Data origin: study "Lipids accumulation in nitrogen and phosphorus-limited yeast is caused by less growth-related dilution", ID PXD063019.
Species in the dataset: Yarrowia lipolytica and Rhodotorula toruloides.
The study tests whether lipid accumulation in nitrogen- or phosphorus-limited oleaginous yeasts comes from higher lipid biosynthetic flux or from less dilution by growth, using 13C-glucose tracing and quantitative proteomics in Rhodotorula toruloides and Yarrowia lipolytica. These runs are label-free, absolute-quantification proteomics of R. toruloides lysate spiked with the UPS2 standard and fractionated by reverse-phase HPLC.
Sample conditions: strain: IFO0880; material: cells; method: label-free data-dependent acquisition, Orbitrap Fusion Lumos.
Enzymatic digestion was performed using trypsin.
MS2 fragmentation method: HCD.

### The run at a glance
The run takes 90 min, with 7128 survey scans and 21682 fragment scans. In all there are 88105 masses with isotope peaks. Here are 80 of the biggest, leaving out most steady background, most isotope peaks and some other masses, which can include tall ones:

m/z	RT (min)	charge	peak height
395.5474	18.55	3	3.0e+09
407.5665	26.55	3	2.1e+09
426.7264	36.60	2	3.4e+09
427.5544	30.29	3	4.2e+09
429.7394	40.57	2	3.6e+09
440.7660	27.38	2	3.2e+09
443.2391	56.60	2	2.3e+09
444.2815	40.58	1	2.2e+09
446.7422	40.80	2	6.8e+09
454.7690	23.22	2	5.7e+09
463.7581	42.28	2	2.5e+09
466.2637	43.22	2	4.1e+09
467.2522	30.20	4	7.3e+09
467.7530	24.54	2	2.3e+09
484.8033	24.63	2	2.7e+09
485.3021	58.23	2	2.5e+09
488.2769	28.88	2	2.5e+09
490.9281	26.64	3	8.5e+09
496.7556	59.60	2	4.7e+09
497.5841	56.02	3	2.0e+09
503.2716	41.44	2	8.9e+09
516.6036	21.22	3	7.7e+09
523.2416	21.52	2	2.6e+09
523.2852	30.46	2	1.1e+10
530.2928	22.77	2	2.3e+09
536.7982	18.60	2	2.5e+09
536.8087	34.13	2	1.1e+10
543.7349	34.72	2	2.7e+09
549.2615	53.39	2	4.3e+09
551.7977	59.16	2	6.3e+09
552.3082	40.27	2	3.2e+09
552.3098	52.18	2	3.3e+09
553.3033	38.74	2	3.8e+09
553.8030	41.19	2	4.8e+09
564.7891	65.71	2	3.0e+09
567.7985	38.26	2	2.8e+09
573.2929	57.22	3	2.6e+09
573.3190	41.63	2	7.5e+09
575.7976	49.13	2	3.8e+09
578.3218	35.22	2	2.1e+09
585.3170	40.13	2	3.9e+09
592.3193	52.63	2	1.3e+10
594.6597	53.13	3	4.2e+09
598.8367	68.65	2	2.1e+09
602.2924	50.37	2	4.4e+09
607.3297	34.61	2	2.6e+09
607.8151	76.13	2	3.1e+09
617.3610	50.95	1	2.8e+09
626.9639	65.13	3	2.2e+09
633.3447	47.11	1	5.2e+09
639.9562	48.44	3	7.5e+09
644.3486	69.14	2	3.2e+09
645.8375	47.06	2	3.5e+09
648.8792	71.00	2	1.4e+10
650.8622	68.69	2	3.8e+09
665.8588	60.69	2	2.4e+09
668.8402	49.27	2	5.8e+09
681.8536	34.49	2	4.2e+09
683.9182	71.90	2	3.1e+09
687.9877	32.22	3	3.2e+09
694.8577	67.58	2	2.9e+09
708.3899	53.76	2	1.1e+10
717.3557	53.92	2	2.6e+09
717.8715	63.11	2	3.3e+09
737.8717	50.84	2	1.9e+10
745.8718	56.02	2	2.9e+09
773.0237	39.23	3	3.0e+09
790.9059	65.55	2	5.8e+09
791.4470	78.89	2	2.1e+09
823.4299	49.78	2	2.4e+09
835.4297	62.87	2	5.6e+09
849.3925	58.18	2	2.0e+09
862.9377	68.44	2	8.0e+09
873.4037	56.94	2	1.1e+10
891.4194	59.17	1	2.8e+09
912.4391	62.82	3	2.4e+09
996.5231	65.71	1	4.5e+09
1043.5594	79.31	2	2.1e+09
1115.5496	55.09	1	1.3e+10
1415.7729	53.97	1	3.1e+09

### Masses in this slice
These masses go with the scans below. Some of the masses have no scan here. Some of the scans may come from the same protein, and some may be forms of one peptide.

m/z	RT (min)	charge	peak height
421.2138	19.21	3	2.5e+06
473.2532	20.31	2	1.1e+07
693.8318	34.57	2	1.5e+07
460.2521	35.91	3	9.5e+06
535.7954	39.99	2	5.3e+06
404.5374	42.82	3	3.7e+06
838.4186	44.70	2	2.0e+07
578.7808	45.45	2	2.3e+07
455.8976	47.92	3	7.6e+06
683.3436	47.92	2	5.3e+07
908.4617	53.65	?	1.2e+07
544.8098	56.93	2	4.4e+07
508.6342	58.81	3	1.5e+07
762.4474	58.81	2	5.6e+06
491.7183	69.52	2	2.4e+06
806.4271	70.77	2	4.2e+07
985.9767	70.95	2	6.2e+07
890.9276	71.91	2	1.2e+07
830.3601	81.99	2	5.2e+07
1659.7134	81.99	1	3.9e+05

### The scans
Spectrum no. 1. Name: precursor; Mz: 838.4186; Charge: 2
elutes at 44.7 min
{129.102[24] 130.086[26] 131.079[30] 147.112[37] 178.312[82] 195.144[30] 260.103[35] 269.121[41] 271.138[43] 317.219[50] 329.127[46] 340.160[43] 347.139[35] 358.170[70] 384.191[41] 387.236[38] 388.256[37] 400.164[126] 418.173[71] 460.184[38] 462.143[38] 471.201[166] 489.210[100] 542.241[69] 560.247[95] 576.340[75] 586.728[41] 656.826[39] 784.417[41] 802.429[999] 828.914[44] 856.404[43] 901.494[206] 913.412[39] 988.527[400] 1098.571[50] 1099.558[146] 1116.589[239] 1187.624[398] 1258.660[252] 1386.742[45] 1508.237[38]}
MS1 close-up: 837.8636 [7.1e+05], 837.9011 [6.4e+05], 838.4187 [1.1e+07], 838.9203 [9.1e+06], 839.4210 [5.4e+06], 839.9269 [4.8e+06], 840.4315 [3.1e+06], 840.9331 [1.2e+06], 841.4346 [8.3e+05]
Candidate: SAMGAAAQSVPESTAGLK
Probability: 99%
Source protein: peptidylprolyl isomerase (FGENESH: predicted gene_8.368, A0A0K3CJ25)
Interpreted peaks: 129.10 [y1-H2O], 130.09 [y1-NH3], 131.08 [a2], 147.11 [y1], 260.10 [AMG internal], 271.14 [AAQ internal], 317.22 [y3], 329.13 [b4-H2O], 347.14 [b4], 358.17 [AAQS internal], 388.26 [y4], 400.16 [b5-H2O], 418.17 [b5], 471.20 [b6-H2O], 489.21 [b6], 542.24 [b7-H2O], 560.25 [b7], 576.34 [y6], 784.42 [y8-H2O], 802.43 [y8], 856.40 [b10-H2O], 901.49 [y9], 988.53 [y10], 1098.57 [y11-H2O], 1099.56 [y11-NH3], 1116.59 [y11], 1187.62 [y12], 1258.66 [y13], 1386.74 [y15]

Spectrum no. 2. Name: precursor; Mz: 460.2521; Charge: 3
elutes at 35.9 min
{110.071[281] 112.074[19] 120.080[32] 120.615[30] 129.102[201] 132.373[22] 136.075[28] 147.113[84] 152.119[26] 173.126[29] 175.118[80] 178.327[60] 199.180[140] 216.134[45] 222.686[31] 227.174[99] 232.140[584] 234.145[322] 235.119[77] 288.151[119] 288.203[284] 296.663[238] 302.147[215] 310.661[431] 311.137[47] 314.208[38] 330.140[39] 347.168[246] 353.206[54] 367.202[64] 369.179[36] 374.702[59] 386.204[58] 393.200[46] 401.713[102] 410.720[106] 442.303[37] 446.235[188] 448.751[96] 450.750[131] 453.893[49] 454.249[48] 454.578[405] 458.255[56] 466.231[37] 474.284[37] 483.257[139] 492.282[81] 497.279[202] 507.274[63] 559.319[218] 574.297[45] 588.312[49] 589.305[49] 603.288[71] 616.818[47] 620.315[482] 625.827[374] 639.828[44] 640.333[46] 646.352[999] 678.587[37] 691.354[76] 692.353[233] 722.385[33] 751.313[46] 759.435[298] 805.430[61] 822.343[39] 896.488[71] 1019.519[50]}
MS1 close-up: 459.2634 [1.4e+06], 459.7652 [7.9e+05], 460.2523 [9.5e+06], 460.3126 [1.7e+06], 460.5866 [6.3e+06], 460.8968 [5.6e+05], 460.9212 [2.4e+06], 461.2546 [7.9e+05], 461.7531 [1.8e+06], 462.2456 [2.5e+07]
Candidate: KGEAPHISLVDGR
Probability: 99%
Source protein: RNA ligase (FGENESH: predicted gene_10.141, A0A0K3CKH5)
Interpreted peaks: 110.07 [immonium H], 175.12 [y1], 232.14 [y2], 235.12 [PH internal], 302.15 [b6-NH3++], 310.66 [b6++], 314.21 [ISL internal], 330.14 [y3-NH3], 347.17 [y3], 367.20 [b7++], 369.18 [b4-NH3], 386.20 [b4], 401.71 [b8-H2O++], 410.72 [b8++], 446.24 [y4], 448.75 [y8++], 454.25 [precursor-H2O+++], 454.58 [precursor-NH3+++], 458.26 [b9-H2O++], 466.23 [b5-NH3], 483.26 [b5], 497.28 [y9++], 559.32 [y5], 588.31 [y11-H2O++], 603.29 [b6-NH3], 616.82 [y12-H2O++], 620.32 [b6], 625.83 [y12++], 646.35 [y6], 759.44 [y7], 896.49 [y8]

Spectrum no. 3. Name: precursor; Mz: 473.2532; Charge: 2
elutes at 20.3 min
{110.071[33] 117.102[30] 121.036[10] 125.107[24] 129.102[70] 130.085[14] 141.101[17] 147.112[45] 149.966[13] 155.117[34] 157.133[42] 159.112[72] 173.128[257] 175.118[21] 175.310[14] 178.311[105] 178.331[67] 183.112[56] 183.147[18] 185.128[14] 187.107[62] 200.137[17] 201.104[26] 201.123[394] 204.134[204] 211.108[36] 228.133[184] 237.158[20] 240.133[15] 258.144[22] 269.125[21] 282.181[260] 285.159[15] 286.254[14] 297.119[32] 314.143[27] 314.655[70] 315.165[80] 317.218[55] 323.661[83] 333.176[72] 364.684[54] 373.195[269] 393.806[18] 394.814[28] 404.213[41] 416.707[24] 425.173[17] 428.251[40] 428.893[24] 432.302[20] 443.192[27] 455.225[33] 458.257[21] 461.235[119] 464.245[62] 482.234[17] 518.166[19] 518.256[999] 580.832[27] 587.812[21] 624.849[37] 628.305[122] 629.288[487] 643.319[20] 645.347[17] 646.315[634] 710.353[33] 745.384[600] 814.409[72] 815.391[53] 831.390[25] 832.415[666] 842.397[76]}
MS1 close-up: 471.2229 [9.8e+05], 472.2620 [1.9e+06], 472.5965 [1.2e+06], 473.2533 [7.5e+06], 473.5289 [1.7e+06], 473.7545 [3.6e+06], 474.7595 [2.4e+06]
Candidate: LSVQGGAEGK
Probability: 99%
Source protein: RNA ligase (FGENESH: predicted gene_10.141, A0A0K3CKH5)
Interpreted peaks: 129.10 [y1-H2O], 130.09 [y1-NH3], 147.11 [y1], 173.13 [a2], 183.11 [b2-H2O], 187.11 [y2-NH3], 200.14 [VQ-CO internal], 201.12 [b2], 204.13 [y2], 228.13 [VQ internal], 282.18 [b3-H2O], 314.14 [QGGA internal], 314.66 [y7-H2O++], 315.17 [y3-H2O], 323.66 [y7++], 333.18 [y3], 364.68 [y8-NH3++], 373.20 [y8++], 404.21 [y4], 416.71 [y9++], 428.25 [b4], 461.24 [y5], 464.25 [precursor-H2O++], 518.26 [y6], 628.31 [y7-H2O], 629.29 [y7-NH3], 646.32 [y7], 745.38 [y8], 814.41 [y9-H2O], 815.39 [y9-NH3], 832.42 [y9]

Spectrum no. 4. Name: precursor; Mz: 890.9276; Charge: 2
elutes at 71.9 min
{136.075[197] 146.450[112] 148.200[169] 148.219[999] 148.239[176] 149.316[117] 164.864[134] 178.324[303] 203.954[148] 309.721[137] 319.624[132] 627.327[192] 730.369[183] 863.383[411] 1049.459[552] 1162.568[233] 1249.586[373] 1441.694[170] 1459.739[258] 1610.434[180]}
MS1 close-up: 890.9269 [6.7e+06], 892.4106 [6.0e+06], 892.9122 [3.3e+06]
Candidate: TGYPLSLWSESADAGAR
Probability: 90%
Source protein: Vacuolar protein sorting-associated protein (AAT19DRAFT_12350, A0A2T0AFZ5)
Interpreted peaks: 136.08 [immonium Y], 730.37 [y14++], 863.38 [y9], 1049.46 [y10], 1162.57 [y11], 1249.59 [y12], 1441.69 [y14-H2O], 1459.74 [y14]

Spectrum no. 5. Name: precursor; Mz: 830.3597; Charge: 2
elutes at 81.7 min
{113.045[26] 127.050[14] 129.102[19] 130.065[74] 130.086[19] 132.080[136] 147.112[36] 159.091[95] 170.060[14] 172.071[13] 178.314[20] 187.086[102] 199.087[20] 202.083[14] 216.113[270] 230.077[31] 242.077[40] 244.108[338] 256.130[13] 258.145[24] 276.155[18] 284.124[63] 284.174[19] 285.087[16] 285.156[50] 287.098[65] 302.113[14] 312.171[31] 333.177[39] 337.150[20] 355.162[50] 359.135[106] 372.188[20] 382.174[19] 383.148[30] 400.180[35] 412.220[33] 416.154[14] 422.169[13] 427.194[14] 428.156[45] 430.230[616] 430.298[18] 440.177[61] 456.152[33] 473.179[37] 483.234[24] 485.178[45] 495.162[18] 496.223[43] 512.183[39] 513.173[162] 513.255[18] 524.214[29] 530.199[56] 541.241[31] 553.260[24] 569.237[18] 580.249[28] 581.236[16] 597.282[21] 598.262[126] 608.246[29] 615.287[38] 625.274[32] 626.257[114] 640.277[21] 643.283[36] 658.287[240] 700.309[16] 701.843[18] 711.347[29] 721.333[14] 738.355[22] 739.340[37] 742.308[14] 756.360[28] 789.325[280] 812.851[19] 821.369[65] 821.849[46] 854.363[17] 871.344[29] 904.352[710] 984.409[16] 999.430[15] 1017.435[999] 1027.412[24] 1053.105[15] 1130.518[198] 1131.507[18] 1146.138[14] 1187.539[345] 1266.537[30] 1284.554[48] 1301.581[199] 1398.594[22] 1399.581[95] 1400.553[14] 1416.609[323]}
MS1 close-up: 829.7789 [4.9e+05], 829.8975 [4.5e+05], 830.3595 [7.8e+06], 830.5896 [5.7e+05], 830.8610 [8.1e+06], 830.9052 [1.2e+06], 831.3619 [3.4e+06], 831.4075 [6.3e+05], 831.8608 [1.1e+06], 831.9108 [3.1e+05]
Candidate: GWDNGLLDMC[Nethylmaleimide]PGEK
Probability: 99%
Source protein: peptidylprolyl isomerase (FGENESH: predicted gene_8.368, A0A0K3CJ25)
Interpreted peaks: 129.10 [y1-H2O], 130.09 [y1-NH3], 147.11 [y1], 159.09 [immonium W], 172.07 [NG internal], 202.08 [DN-CO internal], 216.11 [a2], 230.08 [DN internal], 244.11 [b2], 258.15 [y2-H2O], 276.16 [y2], 284.12 [PGE internal], 285.16 [NGL internal], 287.10 [DNG internal], 302.11 [WD internal], 333.18 [y3], 359.14 [b3], 400.18 [DNGL internal], 412.22 [y4-H2O], 416.15 [WDN internal], 430.23 [y4], 456.15 [b4-NH3], 473.18 [b4], 512.18 [b5-H2O], 513.17 [b5-NH3], 530.20 [b5], 615.29 [a6], 625.27 [b6-H2O], 626.26 [b6-NH3], 640.28 [y5-H2O], 643.28 [b6], 658.29 [y5], 738.36 [b7-H2O], 739.34 [b7-NH3], 756.36 [b7], 789.33 [y6], 821.85 [precursor-NH3++], 854.36 [b8-NH3], 904.35 [y7], 999.43 [y8-H2O], 1017.44 [y8], 1130.52 [y9], 1187.54 [y10], 1284.55 [y11-NH3], 1301.58 [y11], 1398.59 [y12-H2O], 1399.58 [y12-NH3], 1416.61 [y12]

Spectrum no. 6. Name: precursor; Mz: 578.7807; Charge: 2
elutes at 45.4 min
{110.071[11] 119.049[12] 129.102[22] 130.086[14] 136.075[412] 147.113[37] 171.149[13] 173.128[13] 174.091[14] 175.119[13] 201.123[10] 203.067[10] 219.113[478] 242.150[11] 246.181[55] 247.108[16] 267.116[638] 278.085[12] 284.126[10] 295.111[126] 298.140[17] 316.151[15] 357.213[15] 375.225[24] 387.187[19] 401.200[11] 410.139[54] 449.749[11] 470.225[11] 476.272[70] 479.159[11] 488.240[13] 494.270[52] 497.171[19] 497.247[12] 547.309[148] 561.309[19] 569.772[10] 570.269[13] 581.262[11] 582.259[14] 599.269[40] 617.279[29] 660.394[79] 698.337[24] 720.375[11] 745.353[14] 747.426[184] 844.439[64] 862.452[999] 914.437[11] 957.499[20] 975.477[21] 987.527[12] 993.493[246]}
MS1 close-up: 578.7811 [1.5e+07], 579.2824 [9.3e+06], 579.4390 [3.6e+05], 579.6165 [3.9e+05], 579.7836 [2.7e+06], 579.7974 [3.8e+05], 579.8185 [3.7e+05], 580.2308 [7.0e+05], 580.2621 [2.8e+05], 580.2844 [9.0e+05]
Candidate: YMDSLATEVK
Probability: 99%
Source protein: BY PROTMAP: gi|472583678|gb|EMS21302.1| pentafunctional AROM polypeptide [Rhodosporidium toruloides NP11] gi|647403278|emb|CDR49420.1| RHTO0S26e01376g1_1 [Rhodosporidium toruloides] (FGENESH: predicted gene_4.183, A0A0K3CH78)
Interpreted peaks: 129.10 [y1-H2O], 130.09 [y1-NH3], 136.08 [immonium Y], 147.11 [y1], 173.13 [SL-CO internal], 201.12 [SL internal], 203.07 [DS internal], 246.18 [y2], 267.12 [a2], 295.11 [b2], 298.14 [DSL-H2O internal], 316.15 [DSL internal], 357.21 [y3-H2O], 375.23 [y3], 387.19 [DSLA internal], 401.20 [ATEV internal], 410.14 [b3], 476.27 [y4], 479.16 [b4-H2O], 488.24 [y9-H2O++], 497.17 [b4], 497.25 [y9++], 547.31 [y5], 569.77 [precursor-H2O++], 570.27 [precursor-NH3++], 660.39 [y6], 747.43 [y7], 844.44 [y8-H2O], 862.45 [y8], 975.48 [y9-H2O], 993.49 [y9]

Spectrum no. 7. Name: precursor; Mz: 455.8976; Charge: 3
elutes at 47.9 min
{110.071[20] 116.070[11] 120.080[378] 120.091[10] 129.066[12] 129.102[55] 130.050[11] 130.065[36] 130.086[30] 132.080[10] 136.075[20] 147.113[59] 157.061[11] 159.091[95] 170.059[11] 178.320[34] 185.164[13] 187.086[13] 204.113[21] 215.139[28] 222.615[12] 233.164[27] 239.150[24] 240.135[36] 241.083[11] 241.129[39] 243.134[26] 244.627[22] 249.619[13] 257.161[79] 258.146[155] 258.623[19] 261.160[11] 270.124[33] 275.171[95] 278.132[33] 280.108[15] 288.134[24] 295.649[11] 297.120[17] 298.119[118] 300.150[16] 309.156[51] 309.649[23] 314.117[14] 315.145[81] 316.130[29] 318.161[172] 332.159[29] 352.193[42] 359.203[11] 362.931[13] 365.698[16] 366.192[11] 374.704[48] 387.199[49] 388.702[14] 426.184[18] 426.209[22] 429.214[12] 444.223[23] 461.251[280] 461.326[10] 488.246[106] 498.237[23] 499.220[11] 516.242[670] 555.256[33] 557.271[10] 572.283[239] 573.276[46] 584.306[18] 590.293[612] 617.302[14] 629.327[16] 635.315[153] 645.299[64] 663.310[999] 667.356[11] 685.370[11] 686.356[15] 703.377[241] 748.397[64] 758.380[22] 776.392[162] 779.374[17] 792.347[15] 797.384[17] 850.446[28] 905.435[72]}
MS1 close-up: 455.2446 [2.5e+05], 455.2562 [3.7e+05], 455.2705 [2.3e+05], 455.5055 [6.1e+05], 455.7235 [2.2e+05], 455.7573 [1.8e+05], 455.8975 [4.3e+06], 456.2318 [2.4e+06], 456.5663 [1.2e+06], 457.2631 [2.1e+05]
Candidate: TREEFLEWQK
Probability: 99%
Source protein: RNA ligase (FGENESH: predicted gene_10.141, A0A0K3CKH5)
Interpreted peaks: 120.08 [immonium F], 129.10 [y1-H2O], 130.09 [y1-NH3], 147.11 [y1], 159.09 [immonium W], 215.14 [LE-CO internal], 222.62 [y3-NH3++], 233.16 [FL-CO internal], 241.13 [b2-NH3], 243.13 [LE internal], 249.62 [b4-H2O++], 257.16 [y2-H2O], 258.15 [y2-NH3], 258.62 [b4++], 261.16 [FL internal], 275.17 [y2], 288.13 [EW-CO internal], 295.65 [y4++], 298.12 [EW-H2O internal], 315.15 [WQ internal], 316.13 [EW internal], 332.16 [b5++], 352.19 [y5++], 359.20 [a3], 387.20 [b3], 388.70 [b6++], 429.21 [LEW internal], 444.22 [y3-NH3], 461.25 [y3], 488.25 [a4], 499.22 [b4-NH3], 516.24 [b4], 557.27 [LEWQ internal], 572.28 [y4-H2O], 590.29 [y4], 635.32 [a5], 645.30 [b5-H2O], 663.31 [b5], 685.37 [y5-H2O], 686.36 [y5-NH3], 703.38 [y5], 748.40 [a6], 758.38 [b6-H2O], 776.39 [b6], 850.45 [y6], 905.44 [b7]

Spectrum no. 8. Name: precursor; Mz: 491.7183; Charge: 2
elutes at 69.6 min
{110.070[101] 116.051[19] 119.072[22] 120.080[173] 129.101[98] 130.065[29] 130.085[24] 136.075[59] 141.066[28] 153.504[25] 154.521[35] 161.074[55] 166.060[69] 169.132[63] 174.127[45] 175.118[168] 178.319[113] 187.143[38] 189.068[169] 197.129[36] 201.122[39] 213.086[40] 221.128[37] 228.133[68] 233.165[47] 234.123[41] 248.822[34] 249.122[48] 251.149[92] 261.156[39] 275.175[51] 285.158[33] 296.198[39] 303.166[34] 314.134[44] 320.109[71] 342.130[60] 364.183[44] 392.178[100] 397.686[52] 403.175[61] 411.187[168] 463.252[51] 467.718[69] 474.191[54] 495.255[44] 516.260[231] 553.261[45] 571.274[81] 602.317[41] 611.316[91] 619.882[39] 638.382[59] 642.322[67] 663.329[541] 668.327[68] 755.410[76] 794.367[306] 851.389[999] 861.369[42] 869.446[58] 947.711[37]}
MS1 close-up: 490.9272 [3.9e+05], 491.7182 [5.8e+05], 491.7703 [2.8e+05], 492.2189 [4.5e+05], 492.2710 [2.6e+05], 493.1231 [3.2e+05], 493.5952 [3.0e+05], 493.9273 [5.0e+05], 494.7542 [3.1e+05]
Candidate: MGMFLC[Nethylmaleimide]R
Probability: 99%
Source protein: Vacuolar protein sorting-associated protein (AAT19DRAFT_12350, A0A2T0AFZ5)
Interpreted peaks: 120.08 [immonium F], 161.07 [a2], 175.12 [y1], 189.07 [b2], 320.11 [b3], 397.69 [y5++], 403.18 [y2], 516.26 [y3], 663.33 [y4], 794.37 [y5], 851.39 [y6]

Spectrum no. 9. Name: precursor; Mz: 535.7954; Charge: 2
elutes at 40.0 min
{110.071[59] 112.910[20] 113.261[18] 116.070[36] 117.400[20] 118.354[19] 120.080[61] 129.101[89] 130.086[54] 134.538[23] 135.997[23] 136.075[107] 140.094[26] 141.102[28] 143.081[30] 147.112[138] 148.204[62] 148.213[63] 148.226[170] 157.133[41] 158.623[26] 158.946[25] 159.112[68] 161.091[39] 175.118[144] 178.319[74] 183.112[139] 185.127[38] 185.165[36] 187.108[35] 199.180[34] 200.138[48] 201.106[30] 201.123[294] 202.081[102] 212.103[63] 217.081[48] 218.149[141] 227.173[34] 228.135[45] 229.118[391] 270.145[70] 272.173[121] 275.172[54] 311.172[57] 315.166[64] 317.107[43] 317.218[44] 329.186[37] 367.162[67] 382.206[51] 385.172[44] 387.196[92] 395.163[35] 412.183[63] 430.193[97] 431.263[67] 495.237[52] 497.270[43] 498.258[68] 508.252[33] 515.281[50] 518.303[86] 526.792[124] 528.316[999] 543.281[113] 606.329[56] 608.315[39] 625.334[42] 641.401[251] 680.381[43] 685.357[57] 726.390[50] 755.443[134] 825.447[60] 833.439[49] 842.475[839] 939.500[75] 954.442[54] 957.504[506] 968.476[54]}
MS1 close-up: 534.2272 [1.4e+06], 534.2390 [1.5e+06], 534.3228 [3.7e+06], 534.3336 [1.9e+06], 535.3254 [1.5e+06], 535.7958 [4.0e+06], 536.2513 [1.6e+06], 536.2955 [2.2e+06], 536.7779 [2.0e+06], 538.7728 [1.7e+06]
Candidate: LDSNLPNVAK
Probability: 99%
Source protein: RHTO0S06e11782g1_1 (RHTO0S_06e11782g, A0A061B5F9)
Interpreted peaks: 129.10 [y1-H2O], 130.09 [y1-NH3], 147.11 [y1], 200.14 [y2-H2O], 201.12 [a2], 202.08 [SN internal], 212.10 [PN internal], 218.15 [y2], 228.14 [NL internal], 229.12 [b2], 311.17 [PNV internal], 315.17 [SNL internal], 317.22 [y3], 412.18 [b4-H2O], 430.19 [b4], 431.26 [y4], 515.28 [a5], 526.79 [precursor-H2O++], 528.32 [y5], 543.28 [b5], 641.40 [y6], 755.44 [y7], 825.45 [y8-NH3], 842.48 [y8], 939.50 [y9-H2O], 957.50 [y9]

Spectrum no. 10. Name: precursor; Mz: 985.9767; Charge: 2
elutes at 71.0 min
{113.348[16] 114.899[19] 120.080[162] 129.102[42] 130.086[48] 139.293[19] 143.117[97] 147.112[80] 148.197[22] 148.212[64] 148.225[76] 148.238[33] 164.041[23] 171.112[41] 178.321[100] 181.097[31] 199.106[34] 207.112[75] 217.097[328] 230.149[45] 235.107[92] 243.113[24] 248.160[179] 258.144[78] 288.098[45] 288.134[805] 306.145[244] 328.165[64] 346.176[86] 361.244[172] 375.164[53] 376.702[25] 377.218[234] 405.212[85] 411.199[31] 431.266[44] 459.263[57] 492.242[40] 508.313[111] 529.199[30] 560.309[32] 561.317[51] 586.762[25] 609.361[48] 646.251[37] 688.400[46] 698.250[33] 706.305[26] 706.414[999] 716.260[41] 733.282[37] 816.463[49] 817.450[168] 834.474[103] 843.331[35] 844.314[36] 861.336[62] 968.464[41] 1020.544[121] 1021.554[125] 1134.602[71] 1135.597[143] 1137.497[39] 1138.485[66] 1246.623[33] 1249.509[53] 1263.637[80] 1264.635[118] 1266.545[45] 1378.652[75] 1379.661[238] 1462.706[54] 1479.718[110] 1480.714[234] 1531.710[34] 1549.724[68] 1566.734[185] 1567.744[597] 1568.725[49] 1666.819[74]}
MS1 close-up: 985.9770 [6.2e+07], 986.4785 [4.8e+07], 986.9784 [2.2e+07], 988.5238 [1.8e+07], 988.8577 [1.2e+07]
Candidate: FSAVSTDENWQPTFITK
Probability: 99%
Source protein: Vacuolar protein sorting-associated protein (AAT19DRAFT_12350, A0A2T0AFZ5)
Interpreted peaks: 120.08 [immonium F], 129.10 [y1-H2O], 130.09 [y1-NH3], 143.12 [AV-CO internal], 147.11 [y1], 171.11 [AV internal], 181.10 [PT-H2O internal], 199.11 [PT internal], 207.11 [a2], 217.10 [b2-H2O], 230.15 [y2-H2O], 235.11 [b2], 248.16 [y2], 258.14 [SAV internal], 288.13 [b3-H2O], 306.15 [b3], 328.17 [PTF-H2O internal], 346.18 [PTF internal], 361.24 [y3], 377.22 [a4], 405.21 [b4], 459.26 [PTFI internal], 492.24 [b5], 508.31 [y4], 560.31 [PTFIT internal], 609.36 [y5], 688.40 [y6-H2O], 706.41 [y6], 816.46 [y7-H2O], 817.45 [y7-NH3], 834.47 [y7], 1020.54 [y8], 1021.55 [y8 iso1], 1134.60 [y9], 1137.50 [b10], 1246.62 [y10-NH3], 1263.64 [y10], 1264.64 [y10 iso1], 1378.65 [y11], 1462.71 [y12-NH3], 1479.72 [y12], 1549.72 [y13-NH3], 1566.73 [y13]

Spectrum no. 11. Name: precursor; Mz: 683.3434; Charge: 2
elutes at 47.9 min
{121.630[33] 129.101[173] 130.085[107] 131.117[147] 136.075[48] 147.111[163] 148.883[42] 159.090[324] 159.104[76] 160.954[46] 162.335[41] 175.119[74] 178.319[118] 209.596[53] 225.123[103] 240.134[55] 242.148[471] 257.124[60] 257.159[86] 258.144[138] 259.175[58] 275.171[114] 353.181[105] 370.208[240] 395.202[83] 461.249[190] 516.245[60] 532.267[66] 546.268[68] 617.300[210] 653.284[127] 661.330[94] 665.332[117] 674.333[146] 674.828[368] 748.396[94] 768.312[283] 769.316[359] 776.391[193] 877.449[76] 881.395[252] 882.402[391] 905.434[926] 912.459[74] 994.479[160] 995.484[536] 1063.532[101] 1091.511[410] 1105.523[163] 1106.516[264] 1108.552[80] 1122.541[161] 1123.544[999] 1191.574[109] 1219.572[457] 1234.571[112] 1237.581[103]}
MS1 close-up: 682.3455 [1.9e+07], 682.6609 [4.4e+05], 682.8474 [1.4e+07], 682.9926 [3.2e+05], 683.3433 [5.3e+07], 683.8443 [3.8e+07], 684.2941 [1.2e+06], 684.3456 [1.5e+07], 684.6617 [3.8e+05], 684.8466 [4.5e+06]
Same neutral mass as scan 7, at another charge and at about the same time. Recurring here: scan 7's b4, b6, b7, y1, y2 and y3.
Candidate: TREEFLEWQK
Probability: 99%
Source protein: RNA ligase (FGENESH: predicted gene_10.141, A0A0K3CKH5)
Interpreted peaks: 129.10 [y1-H2O], 130.09 [y1-NH3], 147.11 [y1], 159.09 [immonium W], 257.16 [y2-H2O], 258.14 [y2-NH3], 275.17 [y2], 461.25 [y3], 516.25 [b4], 674.33 [precursor-H2O++], 674.83 [precursor-NH3++], 748.40 [a6], 776.39 [b6], 905.43 [b7], 1091.51 [b8], 1191.57 [a9], 1219.57 [b9]
Likely interfering peptide: IQQLLDEEGYR, charge 2, m/z 682.35; its peaks: 175.12 [y1], 242.15 [b2], 370.21 [b3], 395.20 [y3], 653.28 [y5], 768.31 [y6], 881.40 [y7], 994.48 [y8], 1122.54 [y9]

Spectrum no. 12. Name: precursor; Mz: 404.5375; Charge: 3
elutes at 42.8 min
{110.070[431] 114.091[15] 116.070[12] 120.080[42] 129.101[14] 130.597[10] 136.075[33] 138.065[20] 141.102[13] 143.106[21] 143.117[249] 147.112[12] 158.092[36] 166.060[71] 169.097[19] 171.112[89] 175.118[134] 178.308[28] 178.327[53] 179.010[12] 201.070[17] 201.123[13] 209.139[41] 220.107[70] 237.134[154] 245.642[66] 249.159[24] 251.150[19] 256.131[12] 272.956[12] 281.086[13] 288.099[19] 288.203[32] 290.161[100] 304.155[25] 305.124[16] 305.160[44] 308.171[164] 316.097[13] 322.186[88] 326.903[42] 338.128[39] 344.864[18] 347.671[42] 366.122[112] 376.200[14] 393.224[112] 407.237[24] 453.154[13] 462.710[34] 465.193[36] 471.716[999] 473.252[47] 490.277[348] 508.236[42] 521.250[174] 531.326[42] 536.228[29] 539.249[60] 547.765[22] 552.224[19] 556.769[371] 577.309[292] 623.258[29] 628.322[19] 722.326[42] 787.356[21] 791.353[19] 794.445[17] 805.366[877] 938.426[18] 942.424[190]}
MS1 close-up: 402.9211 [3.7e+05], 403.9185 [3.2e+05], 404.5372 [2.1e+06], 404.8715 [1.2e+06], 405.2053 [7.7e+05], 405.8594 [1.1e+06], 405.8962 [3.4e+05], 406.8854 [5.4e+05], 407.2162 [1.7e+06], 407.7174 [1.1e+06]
Candidate: VAVHC[Nethylmaleimide]SPAFR
Probability: 99%
Source protein: Small ribosomal subunit protein uS17 (AAT19DRAFT_13898, A0A2T0AA83)
Interpreted peaks: 110.07 [immonium H], 120.08 [immonium F], 141.10 [PA-CO internal], 143.12 [a2], 158.09 [y1-NH3], 169.10 [PA internal], 171.11 [b2], 175.12 [y1], 209.14 [VH-CO internal], 237.13 [VH internal], 245.64 [y4++], 288.10 [C[Nethylmaleimide]S-CO internal], 305.16 [y2-NH3], 308.17 [AVH internal], 316.10 [C[Nethylmaleimide]S internal], 322.19 [y2], 338.13 [HC[Nethylmaleimide]-CO internal], 366.12 [HC[Nethylmaleimide] internal], 376.20 [y3-NH3], 393.22 [y3], 407.24 [b4], 453.15 [HC[Nethylmaleimide]S internal], 462.71 [y7-H2O++], 465.19 [VHC[Nethylmaleimide] internal], 471.72 [y7++], 473.25 [y4-NH3], 490.28 [y4], 521.25 [y8++], 536.23 [AVHC[Nethylmaleimide] internal], 547.77 [y9-H2O++], 552.22 [VHC[Nethylmaleimide]S internal], 556.77 [y9++], 577.31 [y5], 722.33 [b6], 787.36 [y6-H2O], 805.37 [y6], 942.42 [y7]

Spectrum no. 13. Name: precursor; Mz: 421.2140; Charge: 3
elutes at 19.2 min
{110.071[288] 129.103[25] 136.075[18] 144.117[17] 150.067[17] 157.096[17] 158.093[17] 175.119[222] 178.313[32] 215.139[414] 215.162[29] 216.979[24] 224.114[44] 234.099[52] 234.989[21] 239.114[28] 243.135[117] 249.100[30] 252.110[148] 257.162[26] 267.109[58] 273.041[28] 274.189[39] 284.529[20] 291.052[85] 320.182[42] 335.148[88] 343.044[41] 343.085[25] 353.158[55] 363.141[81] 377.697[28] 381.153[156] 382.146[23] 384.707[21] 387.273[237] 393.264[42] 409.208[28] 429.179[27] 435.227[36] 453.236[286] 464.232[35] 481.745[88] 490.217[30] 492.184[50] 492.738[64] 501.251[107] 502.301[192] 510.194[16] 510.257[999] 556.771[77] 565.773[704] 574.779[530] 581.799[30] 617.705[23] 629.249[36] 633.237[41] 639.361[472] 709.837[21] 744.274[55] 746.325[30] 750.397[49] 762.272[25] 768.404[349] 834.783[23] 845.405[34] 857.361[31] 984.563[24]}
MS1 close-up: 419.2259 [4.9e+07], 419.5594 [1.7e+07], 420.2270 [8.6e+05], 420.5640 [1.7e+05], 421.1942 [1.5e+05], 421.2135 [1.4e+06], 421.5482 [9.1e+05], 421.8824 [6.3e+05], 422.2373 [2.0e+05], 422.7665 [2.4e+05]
Candidate: LEGGHEHDLVR
Probability: 99%
Source protein: Vacuolar protein sorting-associated protein (AAT19DRAFT_12350, A0A2T0AFZ5)
Interpreted peaks: 110.07 [immonium H], 158.09 [y1-NH3], 175.12 [y1], 215.14 [a2], 239.11 [HE-CO internal], 243.14 [b2], 249.10 [HE-H2O internal], 252.11 [GGH internal], 257.16 [y2-NH3], 267.11 [HE internal], 274.19 [y2], 320.18 [y5++], 381.15 [EGGH internal], 384.71 [y6++], 387.27 [y3], 429.18 [b8-H2O++], 453.24 [y7++], 481.75 [y8++], 501.25 [y9-H2O++], 502.30 [y4], 510.26 [y9++], 565.77 [y10-H2O++], 574.78 [y10++], 639.36 [y5], 750.40 [y6-H2O], 768.40 [y6], 857.36 [b8-H2O]

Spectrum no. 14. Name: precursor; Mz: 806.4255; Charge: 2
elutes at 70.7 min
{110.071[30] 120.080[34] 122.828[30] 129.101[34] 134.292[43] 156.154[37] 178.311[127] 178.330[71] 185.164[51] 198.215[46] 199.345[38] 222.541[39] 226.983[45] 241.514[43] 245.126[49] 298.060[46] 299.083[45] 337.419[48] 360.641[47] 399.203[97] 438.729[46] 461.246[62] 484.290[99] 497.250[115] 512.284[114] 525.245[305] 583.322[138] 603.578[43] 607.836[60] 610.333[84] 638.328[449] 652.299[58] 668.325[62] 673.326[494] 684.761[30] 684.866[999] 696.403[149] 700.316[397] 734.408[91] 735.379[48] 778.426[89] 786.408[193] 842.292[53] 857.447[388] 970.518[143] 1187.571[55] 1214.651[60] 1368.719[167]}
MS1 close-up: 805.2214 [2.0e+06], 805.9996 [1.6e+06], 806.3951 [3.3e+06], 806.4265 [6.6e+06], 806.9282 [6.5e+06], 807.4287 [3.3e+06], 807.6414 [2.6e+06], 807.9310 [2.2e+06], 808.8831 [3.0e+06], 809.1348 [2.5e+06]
Candidate: GSVPGPFLAIPDQSAR
Probability: 99%
Source protein: Vacuolar protein sorting-associated protein (AAT19DRAFT_12350, A0A2T0AFZ5)
Interpreted peaks: 120.08 [immonium F], 245.13 [PF internal], 399.20 [PGPF internal], 461.25 [y4], 512.28 [PGPFL internal], 583.32 [PGPFLA internal], 673.33 [y6], 684.87 [y13++], 786.41 [y7], 857.45 [y8], 1214.65 [y11], 1368.72 [y13]

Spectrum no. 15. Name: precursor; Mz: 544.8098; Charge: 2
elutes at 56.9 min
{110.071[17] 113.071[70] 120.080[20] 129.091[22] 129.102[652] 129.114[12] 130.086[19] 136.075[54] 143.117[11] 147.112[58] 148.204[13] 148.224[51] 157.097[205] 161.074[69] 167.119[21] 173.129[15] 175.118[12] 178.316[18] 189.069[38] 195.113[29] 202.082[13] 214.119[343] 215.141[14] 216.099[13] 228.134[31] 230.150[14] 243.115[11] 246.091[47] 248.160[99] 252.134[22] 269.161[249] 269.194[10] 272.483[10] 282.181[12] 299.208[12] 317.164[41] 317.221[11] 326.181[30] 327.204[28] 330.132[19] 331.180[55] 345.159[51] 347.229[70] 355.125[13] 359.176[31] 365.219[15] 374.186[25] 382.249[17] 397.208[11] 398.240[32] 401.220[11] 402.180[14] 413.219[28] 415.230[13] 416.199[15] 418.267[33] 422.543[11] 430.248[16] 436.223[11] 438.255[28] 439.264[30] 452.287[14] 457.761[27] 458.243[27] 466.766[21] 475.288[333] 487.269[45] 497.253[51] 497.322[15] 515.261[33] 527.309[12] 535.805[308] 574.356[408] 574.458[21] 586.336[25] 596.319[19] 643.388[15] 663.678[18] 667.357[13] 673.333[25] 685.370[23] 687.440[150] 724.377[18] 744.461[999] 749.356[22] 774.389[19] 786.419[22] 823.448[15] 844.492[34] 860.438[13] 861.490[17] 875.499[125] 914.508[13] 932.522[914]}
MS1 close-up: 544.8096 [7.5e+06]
Candidate: GVGMGLVGAVTK
Probability: 99%
Source protein: Vacuolar protein sorting-associated protein (AAT19DRAFT_12350, A0A2T0AFZ5)
Interpreted peaks: 129.10 [a2], 130.09 [y1-NH3], 147.11 [y1], 157.10 [b2], 161.07 [GM-CO internal], 189.07 [GM internal], 214.12 [b3], 228.13 [VGA internal], 230.15 [y2-H2O], 246.09 [GMG internal], 248.16 [y2], 317.16 [a4], 327.20 [GLVG internal], 345.16 [b4], 347.23 [y3], 359.18 [GMGL internal], 374.19 [a5], 401.22 [MGLV internal], 402.18 [b5], 418.27 [y4], 438.26 [y9++], 457.76 [y10-H2O++], 466.77 [y10++], 475.29 [y5], 487.27 [a6], 497.25 [b6-H2O], 515.26 [b6], 535.81 [precursor-H2O++], 574.36 [y6], 596.32 [b7-H2O], 687.44 [y7], 724.38 [b9-H2O], 744.46 [y8], 823.45 [b10-H2O], 875.50 [y9], 914.51 [y10-H2O], 932.52 [y10]

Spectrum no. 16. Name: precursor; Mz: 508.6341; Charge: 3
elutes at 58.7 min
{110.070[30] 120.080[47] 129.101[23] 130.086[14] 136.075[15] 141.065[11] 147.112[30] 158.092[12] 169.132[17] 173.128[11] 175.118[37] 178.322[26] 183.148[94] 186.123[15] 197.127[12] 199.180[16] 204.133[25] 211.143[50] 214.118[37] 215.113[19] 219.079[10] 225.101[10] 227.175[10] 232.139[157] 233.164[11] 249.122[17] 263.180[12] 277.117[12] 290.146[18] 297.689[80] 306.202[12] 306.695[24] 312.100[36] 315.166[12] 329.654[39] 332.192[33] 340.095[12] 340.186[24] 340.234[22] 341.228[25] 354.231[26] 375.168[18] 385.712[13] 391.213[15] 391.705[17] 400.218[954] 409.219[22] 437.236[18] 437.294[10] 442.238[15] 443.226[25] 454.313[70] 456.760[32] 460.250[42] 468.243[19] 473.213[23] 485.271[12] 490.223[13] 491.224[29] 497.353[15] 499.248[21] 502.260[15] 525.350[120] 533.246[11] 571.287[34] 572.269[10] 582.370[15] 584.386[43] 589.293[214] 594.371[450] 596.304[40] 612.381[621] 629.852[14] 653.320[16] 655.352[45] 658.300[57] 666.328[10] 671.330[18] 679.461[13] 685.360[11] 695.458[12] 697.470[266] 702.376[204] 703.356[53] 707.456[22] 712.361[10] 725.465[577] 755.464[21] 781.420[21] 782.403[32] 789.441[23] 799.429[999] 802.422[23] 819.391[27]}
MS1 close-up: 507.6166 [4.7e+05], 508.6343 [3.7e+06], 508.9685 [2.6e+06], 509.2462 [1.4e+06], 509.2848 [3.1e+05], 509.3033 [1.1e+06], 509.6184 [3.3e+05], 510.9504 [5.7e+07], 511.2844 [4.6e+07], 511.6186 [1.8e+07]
Candidate: RALLASLPLEQQGK
Probability: 99%
Source protein: BY PROTMAP: gi|472583678|gb|EMS21302.1| pentafunctional AROM polypeptide [Rhodosporidium toruloides NP11] gi|647403278|emb|CDR49420.1| RHTO0S26e01376g1_1 [Rhodosporidium toruloides] (FGENESH: predicted gene_4.183, A0A0K3CH78)
Interpreted peaks: 129.10 [y1-H2O], 130.09 [y1-NH3], 147.11 [y1], 183.15 [LP-CO internal], 186.12 [y2-H2O], 199.18 [LL-CO internal], 204.13 [y2], 211.14 [LP internal], 227.18 [LL internal], 263.18 [b5++], 297.69 [b6-H2O++], 306.70 [b6++], 315.17 [y3-NH3], 332.19 [y3], 340.19 [PLE internal], 341.23 [b3], 354.23 [b7-H2O++], 391.21 [y7-H2O++], 391.71 [y7-NH3++], 400.22 [y7++], 442.24 [y4-H2O], 443.23 [y4-NH3], 454.31 [b4], 456.76 [y8++], 460.25 [y4], 468.24 [PLEQ internal], 497.35 [a5], 499.25 [LEQQ internal], 525.35 [b5], 571.29 [y5-H2O], 572.27 [y5-NH3], 584.39 [a6], 589.29 [y5], 594.37 [b6-H2O], 596.30 [PLEQQ internal], 612.38 [b6], 653.32 [PLEQQG internal], 697.47 [a7], 702.38 [y6], 707.46 [b7-H2O], 725.47 [b7], 781.42 [y7-H2O], 782.40 [y7-NH3], 799.43 [y7]

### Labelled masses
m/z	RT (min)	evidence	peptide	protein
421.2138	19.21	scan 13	LEGGHEHDLVR	Vacuolar protein sorting-associated protein (A0A2T0AFZ5)
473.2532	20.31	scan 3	LSVQGGAEGK	RNA ligase (A0A0K3CKH5)
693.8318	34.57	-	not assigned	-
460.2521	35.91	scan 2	KGEAPHISLVDGR	RNA ligase (A0A0K3CKH5)
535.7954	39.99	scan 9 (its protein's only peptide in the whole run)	LDSNLPNVAK	RHTO0S06e11782g1_1 (A0A061B5F9) (rests on one peptide)
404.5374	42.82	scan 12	VAVHC[Nethylmaleimide]SPAFR	Small ribosomal subunit protein uS17 (A0A2T0AA83)
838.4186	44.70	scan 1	SAMGAAAQSVPESTAGLK	peptidylprolyl isomerase (A0A0K3CJ25)
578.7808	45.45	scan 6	YMDSLATEVK	BY PROTMAP: gi|472583678|gb|EMS21302.1| pentafunctional AROM polypeptide [Rhodosporidium toruloides NP11] gi|647403278|emb|CDR49420.1| RHTO0S26e01376g1_1 [Rhodosporidium toruloides] (A0A0K3CH78)
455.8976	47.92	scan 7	TREEFLEWQK	RNA ligase (A0A0K3CKH5)
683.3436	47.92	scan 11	TREEFLEWQK	RNA ligase (A0A0K3CKH5)
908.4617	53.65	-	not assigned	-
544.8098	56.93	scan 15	GVGMGLVGAVTK	Vacuolar protein sorting-associated protein (A0A2T0AFZ5)
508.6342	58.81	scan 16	RALLASLPLEQQGK	BY PROTMAP: gi|472583678|gb|EMS21302.1| pentafunctional AROM polypeptide [Rhodosporidium toruloides NP11] gi|647403278|emb|CDR49420.1| RHTO0S26e01376g1_1 [Rhodosporidium toruloides] (A0A0K3CH78)
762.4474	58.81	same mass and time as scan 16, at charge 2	RALLASLPLEQQGK	BY PROTMAP: gi|472583678|gb|EMS21302.1| pentafunctional AROM polypeptide [Rhodosporidium toruloides NP11] gi|647403278|emb|CDR49420.1| RHTO0S26e01376g1_1 [Rhodosporidium toruloides] (A0A0K3CH78)
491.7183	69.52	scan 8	MGMFLC[Nethylmaleimide]R	Vacuolar protein sorting-associated protein (A0A2T0AFZ5)
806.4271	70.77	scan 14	GSVPGPFLAIPDQSAR	Vacuolar protein sorting-associated protein (A0A2T0AFZ5)
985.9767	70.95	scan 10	FSAVSTDENWQPTFITK	Vacuolar protein sorting-associated protein (A0A2T0AFZ5)
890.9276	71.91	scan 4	TGYPLSLWSESADAGAR	Vacuolar protein sorting-associated protein (A0A2T0AFZ5)
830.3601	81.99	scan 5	GWDNGLLDMC[Nethylmaleimide]PGEK	peptidylprolyl isomerase (A0A0K3CJ25)
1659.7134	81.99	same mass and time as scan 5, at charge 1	GWDNGLLDMC[Nethylmaleimide]PGEK	peptidylprolyl isomerase (A0A0K3CJ25)

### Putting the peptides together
- Scans 1 and 5: 2 peptides of peptidylprolyl isomerase (FGENESH: predicted gene_8.368, A0A0K3CJ25). These scans cover residues 29-46 and 102-115 of its 159 residues.
- Scans 2, 3, 7 and 11: 3 peptides of RNA ligase (FGENESH: predicted gene_10.141, A0A0K3CKH5). These scans cover residues 79-88, 445-454 and 832-844 of its 900 residues.
- Scans 4, 8, 10, 13, 14 and 15: 6 peptides of Vacuolar protein sorting-associated protein (AAT19DRAFT_12350, A0A2T0AFZ5). These scans cover residues 183-199, 1034-1044, 1688-1694, 1953-1969, 3037-3048 and 3175-3190 of its 3211 residues.
- Scans 6 and 16: 2 peptides of BY PROTMAP: gi|472583678|gb|EMS21302.1| pentafunctional AROM polypeptide [Rhodosporidium toruloides NP11] gi|647403278|emb|CDR49420.1| RHTO0S26e01376g1_1 [Rhodosporidium toruloides] (FGENESH: predicted gene_4.183, A0A0K3CH78). These scans cover residues 105-114 and 150-163 of its 339 residues.